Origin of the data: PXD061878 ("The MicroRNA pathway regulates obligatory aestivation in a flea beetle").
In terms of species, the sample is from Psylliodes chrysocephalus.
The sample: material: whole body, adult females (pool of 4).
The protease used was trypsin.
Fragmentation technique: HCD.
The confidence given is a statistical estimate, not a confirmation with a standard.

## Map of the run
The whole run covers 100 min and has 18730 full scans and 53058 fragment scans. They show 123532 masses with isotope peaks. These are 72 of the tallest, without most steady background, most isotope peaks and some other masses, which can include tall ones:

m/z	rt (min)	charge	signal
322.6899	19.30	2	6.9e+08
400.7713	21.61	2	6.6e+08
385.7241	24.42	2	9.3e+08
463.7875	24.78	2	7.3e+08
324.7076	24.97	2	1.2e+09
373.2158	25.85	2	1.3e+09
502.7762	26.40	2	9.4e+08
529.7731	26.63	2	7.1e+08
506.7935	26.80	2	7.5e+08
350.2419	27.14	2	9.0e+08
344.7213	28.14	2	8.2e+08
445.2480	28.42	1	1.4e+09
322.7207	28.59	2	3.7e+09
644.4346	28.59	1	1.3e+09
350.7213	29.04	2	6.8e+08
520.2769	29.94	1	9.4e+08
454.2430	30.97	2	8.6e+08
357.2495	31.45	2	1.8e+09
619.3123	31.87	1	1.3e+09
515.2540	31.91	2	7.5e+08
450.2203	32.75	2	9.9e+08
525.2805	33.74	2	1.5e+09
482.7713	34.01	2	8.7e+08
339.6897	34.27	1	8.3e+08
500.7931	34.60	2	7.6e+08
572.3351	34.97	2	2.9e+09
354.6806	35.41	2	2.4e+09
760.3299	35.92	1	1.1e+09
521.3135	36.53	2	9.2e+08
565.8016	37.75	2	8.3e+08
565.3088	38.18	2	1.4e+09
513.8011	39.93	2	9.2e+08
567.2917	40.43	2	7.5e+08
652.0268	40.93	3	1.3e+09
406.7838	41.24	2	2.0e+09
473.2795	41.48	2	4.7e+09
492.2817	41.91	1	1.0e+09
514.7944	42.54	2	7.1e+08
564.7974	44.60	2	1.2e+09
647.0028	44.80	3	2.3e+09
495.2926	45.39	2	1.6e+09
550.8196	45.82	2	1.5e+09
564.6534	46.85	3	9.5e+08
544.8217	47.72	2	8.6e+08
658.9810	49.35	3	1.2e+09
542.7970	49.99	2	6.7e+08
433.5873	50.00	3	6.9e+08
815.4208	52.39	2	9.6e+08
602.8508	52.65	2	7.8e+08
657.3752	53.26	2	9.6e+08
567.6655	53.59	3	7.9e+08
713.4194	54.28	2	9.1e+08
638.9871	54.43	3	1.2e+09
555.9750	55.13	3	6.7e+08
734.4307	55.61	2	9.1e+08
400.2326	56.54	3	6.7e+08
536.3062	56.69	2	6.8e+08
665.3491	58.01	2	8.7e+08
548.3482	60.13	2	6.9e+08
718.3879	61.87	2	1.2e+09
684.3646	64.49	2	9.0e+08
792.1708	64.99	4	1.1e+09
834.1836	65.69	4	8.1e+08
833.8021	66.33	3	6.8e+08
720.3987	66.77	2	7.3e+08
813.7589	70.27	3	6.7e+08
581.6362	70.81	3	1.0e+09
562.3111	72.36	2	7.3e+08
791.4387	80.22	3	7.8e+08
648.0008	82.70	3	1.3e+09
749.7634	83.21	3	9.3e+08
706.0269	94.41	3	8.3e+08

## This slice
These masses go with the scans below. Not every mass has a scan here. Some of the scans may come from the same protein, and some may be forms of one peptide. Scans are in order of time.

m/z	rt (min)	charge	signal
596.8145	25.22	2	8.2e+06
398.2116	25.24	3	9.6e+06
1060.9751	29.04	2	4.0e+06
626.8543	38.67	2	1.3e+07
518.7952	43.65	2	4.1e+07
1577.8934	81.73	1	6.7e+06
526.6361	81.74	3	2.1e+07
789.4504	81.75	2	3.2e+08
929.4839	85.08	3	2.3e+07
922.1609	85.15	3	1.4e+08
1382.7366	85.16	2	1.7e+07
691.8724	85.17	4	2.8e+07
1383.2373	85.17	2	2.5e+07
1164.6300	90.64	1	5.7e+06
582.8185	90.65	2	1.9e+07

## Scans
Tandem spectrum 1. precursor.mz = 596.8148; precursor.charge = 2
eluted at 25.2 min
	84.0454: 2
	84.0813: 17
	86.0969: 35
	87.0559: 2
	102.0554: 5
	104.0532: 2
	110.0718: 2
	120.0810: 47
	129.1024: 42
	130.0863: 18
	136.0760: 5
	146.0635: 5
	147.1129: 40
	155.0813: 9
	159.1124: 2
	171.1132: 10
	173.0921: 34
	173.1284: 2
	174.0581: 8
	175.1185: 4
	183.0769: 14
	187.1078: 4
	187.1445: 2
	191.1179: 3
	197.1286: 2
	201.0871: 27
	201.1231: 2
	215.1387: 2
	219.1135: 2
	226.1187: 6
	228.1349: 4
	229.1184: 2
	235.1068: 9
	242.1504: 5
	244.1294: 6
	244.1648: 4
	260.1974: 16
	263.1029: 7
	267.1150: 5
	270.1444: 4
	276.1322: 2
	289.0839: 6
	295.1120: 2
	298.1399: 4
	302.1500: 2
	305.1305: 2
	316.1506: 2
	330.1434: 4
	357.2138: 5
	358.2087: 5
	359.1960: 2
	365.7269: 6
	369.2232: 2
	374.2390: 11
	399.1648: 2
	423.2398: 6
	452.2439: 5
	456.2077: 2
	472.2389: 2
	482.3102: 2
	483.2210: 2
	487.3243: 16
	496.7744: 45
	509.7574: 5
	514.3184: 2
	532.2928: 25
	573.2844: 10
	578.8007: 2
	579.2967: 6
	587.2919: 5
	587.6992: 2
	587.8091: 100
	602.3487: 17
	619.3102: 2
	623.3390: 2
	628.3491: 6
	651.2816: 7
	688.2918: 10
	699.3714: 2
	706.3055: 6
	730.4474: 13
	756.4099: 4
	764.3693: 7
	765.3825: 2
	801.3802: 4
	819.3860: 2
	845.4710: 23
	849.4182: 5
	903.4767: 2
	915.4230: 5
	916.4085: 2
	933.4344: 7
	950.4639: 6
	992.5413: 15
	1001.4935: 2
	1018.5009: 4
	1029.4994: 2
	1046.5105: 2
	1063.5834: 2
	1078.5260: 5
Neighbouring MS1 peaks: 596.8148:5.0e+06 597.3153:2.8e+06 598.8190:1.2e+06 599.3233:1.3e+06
Interpreted peaks: 84.05: imm(E-H2O); 84.08: imm(K-NH3); 86.10: imm(L/I); 87.06: imm(N); 102.06: a1; 120.08: imm(F); 129.10: y1-H2O; 130.09: y1-NH3; 147.11: y1; 173.09: a2; 183.08: b2-H2O; 191.12: AF-CO internal; 201.09: b2; 201.12: DI-CO internal; 219.11: AF internal; 228.13: IN internal; 229.12: DI internal; 235.11: FD-CO internal; 244.13: DK internal; 260.20: y2; 263.10: FD internal; 330.14: b3-H2O; 357.21: y3-NH3; 365.73: y6^2; 374.24: y3; 423.24: y7^2; 472.24: DKDI internal; 487.32: y4; 496.77: y8^2; 532.29: y9^2; 587.81: parent-H2O^2; 602.35: y5; 688.29: b6-H2O; 706.31: b6; 730.45: y6; 801.38: b7-H2O; 819.39: b7; 845.47: y7; 915.42: b8-H2O; 916.41: b8-NH3; 933.43: b8; 992.54: y8; 1029.50: b9-NH3; 1046.51: b9; 1063.58: y9
Rank 1: EAFDKDINLK
Confidence: 0.99
Next best: none

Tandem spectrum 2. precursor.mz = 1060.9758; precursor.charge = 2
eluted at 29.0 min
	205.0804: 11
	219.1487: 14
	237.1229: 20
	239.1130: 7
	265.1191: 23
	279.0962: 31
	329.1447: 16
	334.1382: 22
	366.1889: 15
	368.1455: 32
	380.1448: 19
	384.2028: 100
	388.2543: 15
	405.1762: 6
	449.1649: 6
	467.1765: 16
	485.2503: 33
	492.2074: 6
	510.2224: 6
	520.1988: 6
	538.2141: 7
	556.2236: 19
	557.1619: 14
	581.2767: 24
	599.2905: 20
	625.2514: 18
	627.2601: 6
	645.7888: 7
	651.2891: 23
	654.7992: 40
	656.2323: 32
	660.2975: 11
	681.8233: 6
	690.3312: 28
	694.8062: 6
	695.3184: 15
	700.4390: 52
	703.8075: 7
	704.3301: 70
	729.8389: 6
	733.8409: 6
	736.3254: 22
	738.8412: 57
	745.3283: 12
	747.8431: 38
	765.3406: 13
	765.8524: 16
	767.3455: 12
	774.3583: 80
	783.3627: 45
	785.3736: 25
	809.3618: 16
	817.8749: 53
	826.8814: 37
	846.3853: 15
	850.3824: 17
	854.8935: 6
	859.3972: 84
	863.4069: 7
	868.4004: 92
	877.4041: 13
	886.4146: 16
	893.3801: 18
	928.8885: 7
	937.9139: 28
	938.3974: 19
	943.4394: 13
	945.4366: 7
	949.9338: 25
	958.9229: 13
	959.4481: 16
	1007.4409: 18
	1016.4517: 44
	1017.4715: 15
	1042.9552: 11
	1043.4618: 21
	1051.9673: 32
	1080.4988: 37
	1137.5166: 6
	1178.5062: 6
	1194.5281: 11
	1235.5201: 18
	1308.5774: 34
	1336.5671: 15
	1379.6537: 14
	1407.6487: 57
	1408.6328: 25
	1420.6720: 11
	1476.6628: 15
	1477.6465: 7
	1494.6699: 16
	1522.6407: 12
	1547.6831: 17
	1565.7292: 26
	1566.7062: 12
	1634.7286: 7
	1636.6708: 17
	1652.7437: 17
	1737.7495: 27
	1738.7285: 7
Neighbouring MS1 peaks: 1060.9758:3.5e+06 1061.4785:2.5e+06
Interpreted peaks: 205.08: y2; 219.15: a2; 237.12: TY-CO internal; 239.11: HT internal; 265.12: TY internal; 279.10: YD internal; 366.19: b3-H2O; 368.15: y3; 380.14: TYD internal; 384.20: b3; 467.18: STYD internal; 485.25: b4; 538.21: y5-H2O; 556.22: y5; 581.28: b5-H2O; 599.29: b5; 627.26: y6; 645.79: b12-H2O^2; 654.80: b12^2; 695.32: b13-H2O^2; 704.33: b13^2; 738.84: b14-H2O^2; 747.84: b14^2; 774.36: b15-H2O^2; 783.36: b15^2; 785.37: b6; 817.87: b16-H2O^2; 826.88: b16^2; 868.40: b7-H2O; 877.40: b17^2; 886.41: b7; 928.89: y18-H2O^2; 937.91: y18^2; 943.44: b8; 949.93: b18-H2O^2; 958.92: b18^2; 1007.44: b19-H2O^2; 1016.45: b19^2; 1051.97: parent-H2O^2; 1080.50: b9; 1137.52: b10; 1178.51: y12; 1194.53: b11; 1235.52: y13; 1308.58: b12; 1336.57: y14; 1379.65: a13; 1407.65: b13; 1476.66: b14-H2O; 1477.65: b14-NH3; 1494.67: b14; 1522.64: y15; 1547.68: b15-H2O; 1565.73: b15; 1634.73: b16-H2O; 1636.67: y16; 1652.74: b16; 1737.75: y17
Rank 1: FVHTNWTGHGGNVSASTYDA
Confidence: 0.99
Next best: none

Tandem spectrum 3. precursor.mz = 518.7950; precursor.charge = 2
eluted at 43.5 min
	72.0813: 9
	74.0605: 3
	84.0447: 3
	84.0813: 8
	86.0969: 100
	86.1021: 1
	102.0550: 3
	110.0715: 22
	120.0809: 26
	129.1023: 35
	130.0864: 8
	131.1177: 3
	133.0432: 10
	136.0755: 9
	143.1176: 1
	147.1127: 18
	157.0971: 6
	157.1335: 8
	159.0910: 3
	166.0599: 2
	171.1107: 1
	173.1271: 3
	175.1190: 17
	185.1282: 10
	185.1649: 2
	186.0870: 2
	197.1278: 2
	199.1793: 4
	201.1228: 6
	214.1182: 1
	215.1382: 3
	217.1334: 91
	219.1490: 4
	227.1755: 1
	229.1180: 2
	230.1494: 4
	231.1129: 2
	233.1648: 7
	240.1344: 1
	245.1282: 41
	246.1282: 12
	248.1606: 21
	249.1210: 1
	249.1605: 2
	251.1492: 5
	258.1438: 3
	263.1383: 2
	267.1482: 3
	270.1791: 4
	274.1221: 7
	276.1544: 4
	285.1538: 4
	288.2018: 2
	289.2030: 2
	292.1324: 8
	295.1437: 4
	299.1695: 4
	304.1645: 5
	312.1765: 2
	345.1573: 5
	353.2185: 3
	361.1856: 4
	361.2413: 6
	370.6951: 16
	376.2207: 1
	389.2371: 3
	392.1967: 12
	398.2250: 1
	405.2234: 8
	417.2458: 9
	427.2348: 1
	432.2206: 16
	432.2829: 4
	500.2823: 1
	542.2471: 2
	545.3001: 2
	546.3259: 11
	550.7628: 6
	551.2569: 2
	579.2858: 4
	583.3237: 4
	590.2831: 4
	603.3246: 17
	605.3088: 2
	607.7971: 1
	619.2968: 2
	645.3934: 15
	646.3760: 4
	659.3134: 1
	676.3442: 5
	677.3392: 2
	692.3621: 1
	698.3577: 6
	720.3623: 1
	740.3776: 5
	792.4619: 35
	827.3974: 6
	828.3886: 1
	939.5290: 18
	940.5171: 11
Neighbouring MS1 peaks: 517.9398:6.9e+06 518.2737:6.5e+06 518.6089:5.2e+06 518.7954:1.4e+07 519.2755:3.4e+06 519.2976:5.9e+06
Interpreted peaks: 72.08: imm(V); 74.06: imm(T); 84.08: imm(K-NH3); 86.10: imm(L/I); 120.08: imm(F); 129.10: y1-H2O; 130.09: y1-NH3; 147.11: y1; 157.13: AI-CO internal; 185.13: AI internal; 186.09: NA internal; 197.13: IT-H2O internal; 214.12: VN internal; 215.14: IT internal; 217.13: a2; 230.15: y2-H2O; 245.13: b2; 248.16: y2; 267.15: FF-CO internal; 285.15: VNA internal; 295.14: FF internal; 299.17: NAI internal; 361.19: FVN internal; 361.24: y3; 392.20: b3; 432.22: FVNA internal; 432.28: y4; 546.33: y5; 605.31: b5; 645.39: y6; 659.31: b6-NH3; 676.34: b6; 792.46: y7; 939.53: y8
Rank 1: PFFVNAITK
Confidence: 0.99
Next best: none

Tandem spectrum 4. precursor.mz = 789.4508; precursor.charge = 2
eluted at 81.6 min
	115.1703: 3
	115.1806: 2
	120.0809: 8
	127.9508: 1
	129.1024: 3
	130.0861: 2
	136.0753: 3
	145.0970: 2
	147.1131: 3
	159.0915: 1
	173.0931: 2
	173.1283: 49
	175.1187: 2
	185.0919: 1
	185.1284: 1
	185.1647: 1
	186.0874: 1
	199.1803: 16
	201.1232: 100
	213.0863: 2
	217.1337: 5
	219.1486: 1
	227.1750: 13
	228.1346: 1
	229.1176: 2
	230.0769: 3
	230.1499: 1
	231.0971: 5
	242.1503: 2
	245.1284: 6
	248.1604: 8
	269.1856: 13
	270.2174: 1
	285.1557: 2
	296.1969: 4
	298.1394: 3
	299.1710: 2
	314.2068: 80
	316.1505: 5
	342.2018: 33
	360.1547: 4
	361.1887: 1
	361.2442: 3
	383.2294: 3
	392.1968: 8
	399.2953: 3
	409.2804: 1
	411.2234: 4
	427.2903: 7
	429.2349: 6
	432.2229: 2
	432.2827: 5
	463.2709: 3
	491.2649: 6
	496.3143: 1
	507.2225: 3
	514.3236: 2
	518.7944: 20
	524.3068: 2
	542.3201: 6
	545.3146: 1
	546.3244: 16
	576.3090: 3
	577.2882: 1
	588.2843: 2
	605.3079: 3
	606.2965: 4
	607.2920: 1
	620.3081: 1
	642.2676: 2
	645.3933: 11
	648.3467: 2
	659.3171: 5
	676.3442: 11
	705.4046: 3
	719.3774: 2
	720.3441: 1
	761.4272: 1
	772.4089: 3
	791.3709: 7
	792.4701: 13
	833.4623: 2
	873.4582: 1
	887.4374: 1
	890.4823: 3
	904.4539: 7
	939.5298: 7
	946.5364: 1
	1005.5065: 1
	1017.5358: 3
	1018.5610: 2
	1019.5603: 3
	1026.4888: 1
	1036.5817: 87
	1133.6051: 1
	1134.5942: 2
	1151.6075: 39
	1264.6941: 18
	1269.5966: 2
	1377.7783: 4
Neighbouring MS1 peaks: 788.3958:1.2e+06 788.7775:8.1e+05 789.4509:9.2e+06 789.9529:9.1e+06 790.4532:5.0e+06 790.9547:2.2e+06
Relative to scan 3, the neutral mass is about 541.31 Da heavier. The peaks in common include scan 3's y1, y2, y3, y4, y5, y6 and y8.
Interpreted peaks: 120.08: imm(F); 129.10: y1-H2O; 130.09: y1-NH3; 147.11: y1; 173.13: a2; 185.09: DP-CO internal; 185.13: AI internal; 186.09: NA internal; 199.18: LL-CO internal; 201.12: b2; 213.09: DP internal; 217.13: PF-CO internal; 227.18: LL internal; 229.12: LD internal; 230.15: y2-H2O; 245.13: PF internal; 248.16: y2; 285.16: VNA internal; 296.20: b3-H2O; 299.17: NAI internal; 314.21: b3; 342.20: LLD internal; 360.15: DPF internal; 361.19: FVN internal; 361.24: y3; 392.20: PFF internal; 399.30: a4; 409.28: b4-H2O; 427.29: b4; 432.22: FVNA internal; 432.28: y4; 491.26: PFFV internal; 507.22: DPFF internal; 514.32: a5; 518.79: y9^2; 524.31: b5-H2O; 542.32: b5; 546.32: y5; 576.31: y10^2; 605.31: PFFVN internal; 645.39: y6; 676.34: PFFVNA internal; 939.53: y8; 1019.56: y9-NH3; 1036.58: y9; 1133.61: y10-H2O; 1151.61: y10; 1264.69: y11; 1377.78: y12
Rank 1: SLLLDPFFVNAITK
Confidence: 0.99
Next best: none

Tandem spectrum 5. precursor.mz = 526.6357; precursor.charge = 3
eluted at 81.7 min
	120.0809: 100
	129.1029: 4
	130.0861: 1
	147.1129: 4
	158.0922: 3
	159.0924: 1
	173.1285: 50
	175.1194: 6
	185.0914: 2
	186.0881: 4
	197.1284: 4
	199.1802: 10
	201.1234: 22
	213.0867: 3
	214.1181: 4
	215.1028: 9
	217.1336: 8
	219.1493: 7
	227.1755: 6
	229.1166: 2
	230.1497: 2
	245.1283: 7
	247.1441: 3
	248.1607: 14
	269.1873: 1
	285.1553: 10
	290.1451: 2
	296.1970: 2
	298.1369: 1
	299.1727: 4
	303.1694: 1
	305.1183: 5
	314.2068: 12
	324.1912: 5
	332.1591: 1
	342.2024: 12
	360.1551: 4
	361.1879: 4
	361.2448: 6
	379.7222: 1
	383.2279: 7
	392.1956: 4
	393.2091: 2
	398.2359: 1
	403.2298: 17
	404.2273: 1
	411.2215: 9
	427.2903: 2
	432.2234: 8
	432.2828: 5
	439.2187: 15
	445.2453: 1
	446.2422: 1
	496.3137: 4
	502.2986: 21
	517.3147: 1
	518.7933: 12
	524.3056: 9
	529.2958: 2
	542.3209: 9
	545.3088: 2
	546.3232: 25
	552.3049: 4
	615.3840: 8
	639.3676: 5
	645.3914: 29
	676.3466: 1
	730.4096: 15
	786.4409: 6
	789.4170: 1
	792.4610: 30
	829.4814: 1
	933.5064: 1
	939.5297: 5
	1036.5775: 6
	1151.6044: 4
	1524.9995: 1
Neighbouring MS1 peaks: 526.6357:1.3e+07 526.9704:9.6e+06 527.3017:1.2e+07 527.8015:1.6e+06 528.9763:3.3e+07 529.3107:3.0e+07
Same neutral mass as scan 4, at another charge and at about the same time. Recurring here: that scan's y3, y4, y5, y6, y8, y9, y9^2 and y10.
Interpreted peaks: 120.08: imm(F); 129.10: y1-H2O; 130.09: y1-NH3; 147.11: y1; 158.09: NA-CO internal; 173.13: a2; 185.09: DP-CO internal; 186.09: NA internal; 199.18: LL-CO internal; 201.12: b2; 213.09: DP internal; 214.12: VN internal; 217.13: PF-CO internal; 219.15: FV-CO internal; 227.18: LL internal; 229.12: LD internal; 230.15: y2-H2O; 245.13: PF internal; 247.14: FV internal; 248.16: y2; 285.16: VNA internal; 296.20: b3-H2O; 299.17: NAI internal; 314.21: b3; 342.20: LLD internal; 360.16: DPF internal; 361.19: FVN internal; 361.24: y3; 392.20: PFF internal; 427.29: b4; 432.22: FVNA internal; 432.28: y4; 518.79: y9^2; 524.31: b5-H2O; 529.30: y5-NH3; 542.32: b5; 546.32: y5; 639.37: b6; 645.39: y6; 676.35: PFFVNA internal; 786.44: b7; 792.46: y7; 933.51: b8; 939.53: y8; 1036.58: y9; 1151.60: y10
Rank 1: SLLLDPFFVNAITK
Confidence: 0.99
Next best: none

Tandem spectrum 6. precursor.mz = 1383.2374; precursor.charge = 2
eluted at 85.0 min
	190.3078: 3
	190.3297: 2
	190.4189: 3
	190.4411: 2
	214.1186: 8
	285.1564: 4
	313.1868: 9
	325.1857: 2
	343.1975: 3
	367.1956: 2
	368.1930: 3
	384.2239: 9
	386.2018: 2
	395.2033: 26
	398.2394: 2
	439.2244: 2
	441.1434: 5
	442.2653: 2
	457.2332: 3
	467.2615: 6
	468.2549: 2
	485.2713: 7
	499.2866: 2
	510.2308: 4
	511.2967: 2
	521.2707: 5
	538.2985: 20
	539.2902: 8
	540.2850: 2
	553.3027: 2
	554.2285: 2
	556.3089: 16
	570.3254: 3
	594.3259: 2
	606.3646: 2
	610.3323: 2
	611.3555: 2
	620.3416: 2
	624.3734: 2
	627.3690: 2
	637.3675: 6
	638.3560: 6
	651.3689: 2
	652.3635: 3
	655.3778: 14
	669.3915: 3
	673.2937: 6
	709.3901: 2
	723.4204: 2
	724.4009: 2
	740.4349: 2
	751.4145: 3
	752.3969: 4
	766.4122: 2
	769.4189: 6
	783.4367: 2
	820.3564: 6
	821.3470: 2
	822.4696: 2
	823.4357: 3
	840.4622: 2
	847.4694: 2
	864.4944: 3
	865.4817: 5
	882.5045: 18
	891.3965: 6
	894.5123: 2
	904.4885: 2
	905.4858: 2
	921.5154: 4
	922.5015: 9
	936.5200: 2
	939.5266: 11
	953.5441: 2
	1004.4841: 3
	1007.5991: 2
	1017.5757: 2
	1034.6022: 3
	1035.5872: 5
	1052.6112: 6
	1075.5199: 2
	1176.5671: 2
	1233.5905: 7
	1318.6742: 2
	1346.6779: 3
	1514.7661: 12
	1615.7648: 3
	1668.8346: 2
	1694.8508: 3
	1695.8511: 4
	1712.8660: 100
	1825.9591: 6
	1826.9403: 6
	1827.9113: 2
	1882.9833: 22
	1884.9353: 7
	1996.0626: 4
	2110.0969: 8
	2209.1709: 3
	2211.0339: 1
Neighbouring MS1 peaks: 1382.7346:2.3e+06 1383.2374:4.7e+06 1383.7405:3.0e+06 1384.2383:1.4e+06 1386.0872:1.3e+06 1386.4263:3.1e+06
Interpreted peaks: 214.12: b2; 285.16: AVN internal; 313.19: b3; 343.20: VATA internal; 367.20: b4-NH3; 384.22: b4; 386.20: TAVN internal; 395.20: y3; 398.24: AVNL internal; 467.26: b5-H2O; 485.27: b5; 510.23: y4; 538.30: b6-H2O; 556.31: b6; 637.37: b7-H2O; 638.36: b7-NH3; 655.38: b7; 673.29: y5; 751.41: b8-H2O; 752.40: b8-NH3; 769.42: b8; 820.36: y6; 864.49: b9-H2O; 865.48: b9-NH3; 882.50: b9; 891.40: y7; 921.52: b10-H2O; 922.50: b10-NH3; 939.53: b10; 1004.48: y8; 1034.60: b11-H2O; 1035.59: b11-NH3; 1052.61: b11; 1075.52: y9; 1176.57: y10; 1233.59: y11; 1346.68: y12; 1514.77: y14; 1694.85: y16-H2O; 1695.85: y16-NH3; 1712.87: y16; 1825.96: y17; 1882.98: y18; 1996.06: y19; 2110.10: y20; 2209.17: y21
Rank 1: NVVATAVNLGIPTPALGTALAFYDGYR with an M+1 precursor
Confidence: 0.99
Next best: none

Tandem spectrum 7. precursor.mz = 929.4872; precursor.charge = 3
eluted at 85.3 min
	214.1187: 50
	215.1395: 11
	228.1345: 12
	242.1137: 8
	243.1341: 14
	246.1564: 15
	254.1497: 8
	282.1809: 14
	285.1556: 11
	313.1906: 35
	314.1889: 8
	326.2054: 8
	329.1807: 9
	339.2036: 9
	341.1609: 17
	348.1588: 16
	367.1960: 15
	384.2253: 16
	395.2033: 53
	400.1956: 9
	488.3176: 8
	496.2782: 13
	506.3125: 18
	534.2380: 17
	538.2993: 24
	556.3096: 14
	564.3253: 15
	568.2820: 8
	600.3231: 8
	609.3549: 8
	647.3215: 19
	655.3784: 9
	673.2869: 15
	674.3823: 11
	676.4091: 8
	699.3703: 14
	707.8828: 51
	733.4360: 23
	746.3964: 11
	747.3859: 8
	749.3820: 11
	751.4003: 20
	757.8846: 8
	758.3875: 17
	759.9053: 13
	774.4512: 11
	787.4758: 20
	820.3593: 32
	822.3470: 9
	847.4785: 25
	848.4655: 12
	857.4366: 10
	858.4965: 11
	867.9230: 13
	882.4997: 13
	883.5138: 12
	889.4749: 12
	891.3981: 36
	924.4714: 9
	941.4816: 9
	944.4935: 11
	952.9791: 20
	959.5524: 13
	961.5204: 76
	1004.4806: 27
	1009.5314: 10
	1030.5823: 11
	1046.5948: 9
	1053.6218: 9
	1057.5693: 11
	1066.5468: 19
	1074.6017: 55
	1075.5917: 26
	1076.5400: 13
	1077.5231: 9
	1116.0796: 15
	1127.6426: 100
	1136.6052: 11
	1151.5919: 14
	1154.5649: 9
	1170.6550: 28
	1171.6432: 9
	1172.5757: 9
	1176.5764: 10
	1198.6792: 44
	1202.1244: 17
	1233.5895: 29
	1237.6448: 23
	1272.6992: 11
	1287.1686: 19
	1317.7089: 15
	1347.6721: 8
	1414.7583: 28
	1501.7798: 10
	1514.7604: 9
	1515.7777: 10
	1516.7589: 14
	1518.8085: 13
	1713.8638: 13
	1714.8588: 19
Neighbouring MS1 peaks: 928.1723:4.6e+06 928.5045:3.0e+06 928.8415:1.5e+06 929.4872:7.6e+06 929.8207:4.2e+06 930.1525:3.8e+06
Interpreted peaks: none made
Rank 1: none found

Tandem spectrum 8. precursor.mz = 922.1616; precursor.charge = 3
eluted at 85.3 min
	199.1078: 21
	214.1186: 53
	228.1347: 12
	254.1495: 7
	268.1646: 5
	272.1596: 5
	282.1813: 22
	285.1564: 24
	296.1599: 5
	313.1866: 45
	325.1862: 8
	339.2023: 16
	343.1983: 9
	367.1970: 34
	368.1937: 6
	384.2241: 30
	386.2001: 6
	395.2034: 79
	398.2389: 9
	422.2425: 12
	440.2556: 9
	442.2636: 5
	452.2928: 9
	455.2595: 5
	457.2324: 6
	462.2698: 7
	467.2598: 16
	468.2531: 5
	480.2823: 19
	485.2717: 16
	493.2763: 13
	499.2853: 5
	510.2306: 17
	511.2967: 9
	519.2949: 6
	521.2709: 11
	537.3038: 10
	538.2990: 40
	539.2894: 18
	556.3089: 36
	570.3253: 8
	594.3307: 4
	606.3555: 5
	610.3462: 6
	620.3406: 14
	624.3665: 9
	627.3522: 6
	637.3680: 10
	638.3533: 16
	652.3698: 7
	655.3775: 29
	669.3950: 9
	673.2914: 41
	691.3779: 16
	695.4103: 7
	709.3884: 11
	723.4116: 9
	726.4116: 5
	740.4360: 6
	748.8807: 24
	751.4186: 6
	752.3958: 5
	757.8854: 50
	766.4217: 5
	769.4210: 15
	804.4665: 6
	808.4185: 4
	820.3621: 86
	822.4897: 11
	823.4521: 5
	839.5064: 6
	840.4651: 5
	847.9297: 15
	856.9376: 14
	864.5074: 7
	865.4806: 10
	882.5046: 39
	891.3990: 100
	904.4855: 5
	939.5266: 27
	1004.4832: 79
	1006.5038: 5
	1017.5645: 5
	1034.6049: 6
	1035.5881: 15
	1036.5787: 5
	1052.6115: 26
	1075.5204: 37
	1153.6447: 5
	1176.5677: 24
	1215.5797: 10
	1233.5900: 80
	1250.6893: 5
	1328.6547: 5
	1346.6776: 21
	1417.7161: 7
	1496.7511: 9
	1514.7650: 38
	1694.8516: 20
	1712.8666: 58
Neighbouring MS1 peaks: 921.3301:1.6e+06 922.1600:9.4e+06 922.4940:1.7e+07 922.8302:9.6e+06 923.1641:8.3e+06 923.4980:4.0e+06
Interpreted peaks: 199.11: PT internal; 214.12: b2; 228.13: NL internal; 254.15: VAT-H2O internal; 268.16: GIP internal; 272.16: VAT internal; 282.18: PAL internal; 285.16: AVN internal; 296.16: b3-NH3; 313.19: b3; 339.20: PALG internal; 343.20: VATA internal; 367.20: b4-NH3; 384.22: b4; 386.20: TAVN internal; 395.20: y3; 398.24: AVNL internal; 467.26: b5-H2O; 480.28: PTPAL internal; 485.27: b5; 510.23: y4; 537.30: PTPALG internal; 538.30: b6-H2O; 556.31: b6; 637.37: b7-H2O; 638.35: b7-NH3; 655.38: b7; 673.29: y5; 748.88: y14-H2O^2; 752.40: b8-NH3; 757.89: y14^2; 769.42: b8; 820.36: y6; 847.93: y16-H2O^2; 856.94: y16^2; 865.48: b9-NH3; 882.50: b9; 891.40: y7; 939.53: b10; 1004.48: y8; 1034.60: b11-H2O; 1035.59: b11-NH3; 1052.61: b11; 1075.52: y9; 1176.57: y10; 1215.58: y11-H2O; 1233.59: y11; 1328.65: y12-H2O; 1346.68: y12; 1417.72: y13; 1496.75: y14-H2O; 1514.77: y14; 1694.85: y16-H2O; 1712.87: y16
Rank 1: NVVATAVNLGIPTPALGTALAFYDGYR
Confidence: 0.99
Next best: none

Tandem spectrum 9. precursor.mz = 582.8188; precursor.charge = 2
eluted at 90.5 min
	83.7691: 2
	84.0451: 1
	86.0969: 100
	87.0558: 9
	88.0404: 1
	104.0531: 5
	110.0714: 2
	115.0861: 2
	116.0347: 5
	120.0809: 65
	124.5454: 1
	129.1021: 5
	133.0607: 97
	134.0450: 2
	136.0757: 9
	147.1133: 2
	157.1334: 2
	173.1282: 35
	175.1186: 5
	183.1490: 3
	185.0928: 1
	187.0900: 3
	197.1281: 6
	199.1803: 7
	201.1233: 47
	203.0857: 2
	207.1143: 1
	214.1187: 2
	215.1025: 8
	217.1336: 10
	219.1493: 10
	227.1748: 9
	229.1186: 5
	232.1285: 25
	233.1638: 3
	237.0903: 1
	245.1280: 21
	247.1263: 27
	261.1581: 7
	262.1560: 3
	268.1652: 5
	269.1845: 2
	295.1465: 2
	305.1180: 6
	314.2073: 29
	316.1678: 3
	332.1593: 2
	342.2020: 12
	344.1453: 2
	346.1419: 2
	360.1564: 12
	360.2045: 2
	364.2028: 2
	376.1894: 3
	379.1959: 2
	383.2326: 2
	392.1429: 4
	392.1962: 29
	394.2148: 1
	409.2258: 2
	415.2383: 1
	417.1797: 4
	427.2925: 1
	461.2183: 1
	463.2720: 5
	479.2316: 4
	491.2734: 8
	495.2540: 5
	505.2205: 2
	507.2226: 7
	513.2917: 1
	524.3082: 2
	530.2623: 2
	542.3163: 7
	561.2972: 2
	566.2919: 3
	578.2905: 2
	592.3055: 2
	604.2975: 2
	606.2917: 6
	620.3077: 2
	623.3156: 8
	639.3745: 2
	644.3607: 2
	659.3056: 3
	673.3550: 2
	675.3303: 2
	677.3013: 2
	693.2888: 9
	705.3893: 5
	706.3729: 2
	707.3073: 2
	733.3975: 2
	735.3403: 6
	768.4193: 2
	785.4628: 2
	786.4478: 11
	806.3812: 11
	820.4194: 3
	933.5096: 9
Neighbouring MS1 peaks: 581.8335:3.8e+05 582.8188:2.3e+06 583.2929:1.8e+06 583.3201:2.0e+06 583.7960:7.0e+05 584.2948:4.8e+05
Relative to scan 5, this peptide measures about 413.26 Da lighter. The peaks in common include that scan's b2, b3, b4, b5, b6, b7 and b8. Shifted by that mass: scan 5's y5 to 133.06 (y1 here), y6 to 232.13 (y2 here), y7 to 379.20 (y3 here), y9 to 623.32 (y5 here).
Interpreted peaks: 86.10: imm(L/I); 87.06: imm(N); 88.04: imm(D); 116.03: y1-NH3; 120.08: imm(F); 133.06: y1; 173.13: a2; 199.18: LL-CO internal; 201.12: b2; 214.12: y2-H2O; 215.10: y2-NH3; 217.13: PF-CO internal; 227.17: LL internal; 229.12: LD internal; 232.13: y2; 245.13: PF internal; 295.15: FF internal; 314.21: b3; 342.20: LLD internal; 360.16: DPF internal; 379.20: y3; 392.20: PFF internal; 394.21: FFV internal; 427.29: b4; 507.22: DPFF internal; 524.31: b5-H2O; 542.32: b5; 606.29: y5-NH3; 623.32: y5; 639.37: b6; 768.42: b7-H2O; 786.45: b7; 933.51: b8
Rank 1: SLLLDPFFVN
Confidence: 0.99
Next best: none

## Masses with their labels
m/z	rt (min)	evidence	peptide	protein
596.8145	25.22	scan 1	EAFDKDINLK	6-phosphogluconate dehydrogenase, decarboxylating (A0A9P0D8A9)
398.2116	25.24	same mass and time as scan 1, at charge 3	EAFDKDINLK	6-phosphogluconate dehydrogenase, decarboxylating (A0A9P0D8A9)
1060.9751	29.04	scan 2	FVHTNWTGHGGNVSASTYDA	6-phosphogluconate dehydrogenase, decarboxylating (A0A9P0D8A9)
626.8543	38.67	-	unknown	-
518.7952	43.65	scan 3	PFFVNAITK	6-phosphogluconate dehydrogenase, decarboxylating (A0A9P0D8A9)
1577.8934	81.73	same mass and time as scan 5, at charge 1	SLLLDPFFVNAITK	6-phosphogluconate dehydrogenase, decarboxylating (A0A9P0D8A9)
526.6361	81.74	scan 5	SLLLDPFFVNAITK	6-phosphogluconate dehydrogenase, decarboxylating (A0A9P0D8A9)
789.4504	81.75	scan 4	SLLLDPFFVNAITK	6-phosphogluconate dehydrogenase, decarboxylating (A0A9P0D8A9)
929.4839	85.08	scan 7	unknown	-
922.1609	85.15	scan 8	NVVATAVNLGIPTPALGTALAFYDGYR	6-phosphogluconate dehydrogenase, decarboxylating (A0A9P0D8A9)
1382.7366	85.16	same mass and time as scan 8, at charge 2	NVVATAVNLGIPTPALGTALAFYDGYR	6-phosphogluconate dehydrogenase, decarboxylating (A0A9P0D8A9)
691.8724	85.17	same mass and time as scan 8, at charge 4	NVVATAVNLGIPTPALGTALAFYDGYR	6-phosphogluconate dehydrogenase, decarboxylating (A0A9P0D8A9)
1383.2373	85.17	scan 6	NVVATAVNLGIPTPALGTALAFYDGYR with an M+1 precursor	6-phosphogluconate dehydrogenase, decarboxylating (A0A9P0D8A9)
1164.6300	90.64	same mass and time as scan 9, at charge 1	SLLLDPFFVN	6-phosphogluconate dehydrogenase, decarboxylating (A0A9P0D8A9)
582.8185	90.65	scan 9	SLLLDPFFVN	6-phosphogluconate dehydrogenase, decarboxylating (A0A9P0D8A9)

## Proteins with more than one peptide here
- Scans 1, 2, 3, 4, 5, 6, 8 and 9: 6 peptides of 6-phosphogluconate dehydrogenase, decarboxylating (PSYICH_LOCUS13550, A0A9P0D8A9). These scans cover residues 376-399, 406-432 and 462-481 of its 481 residues.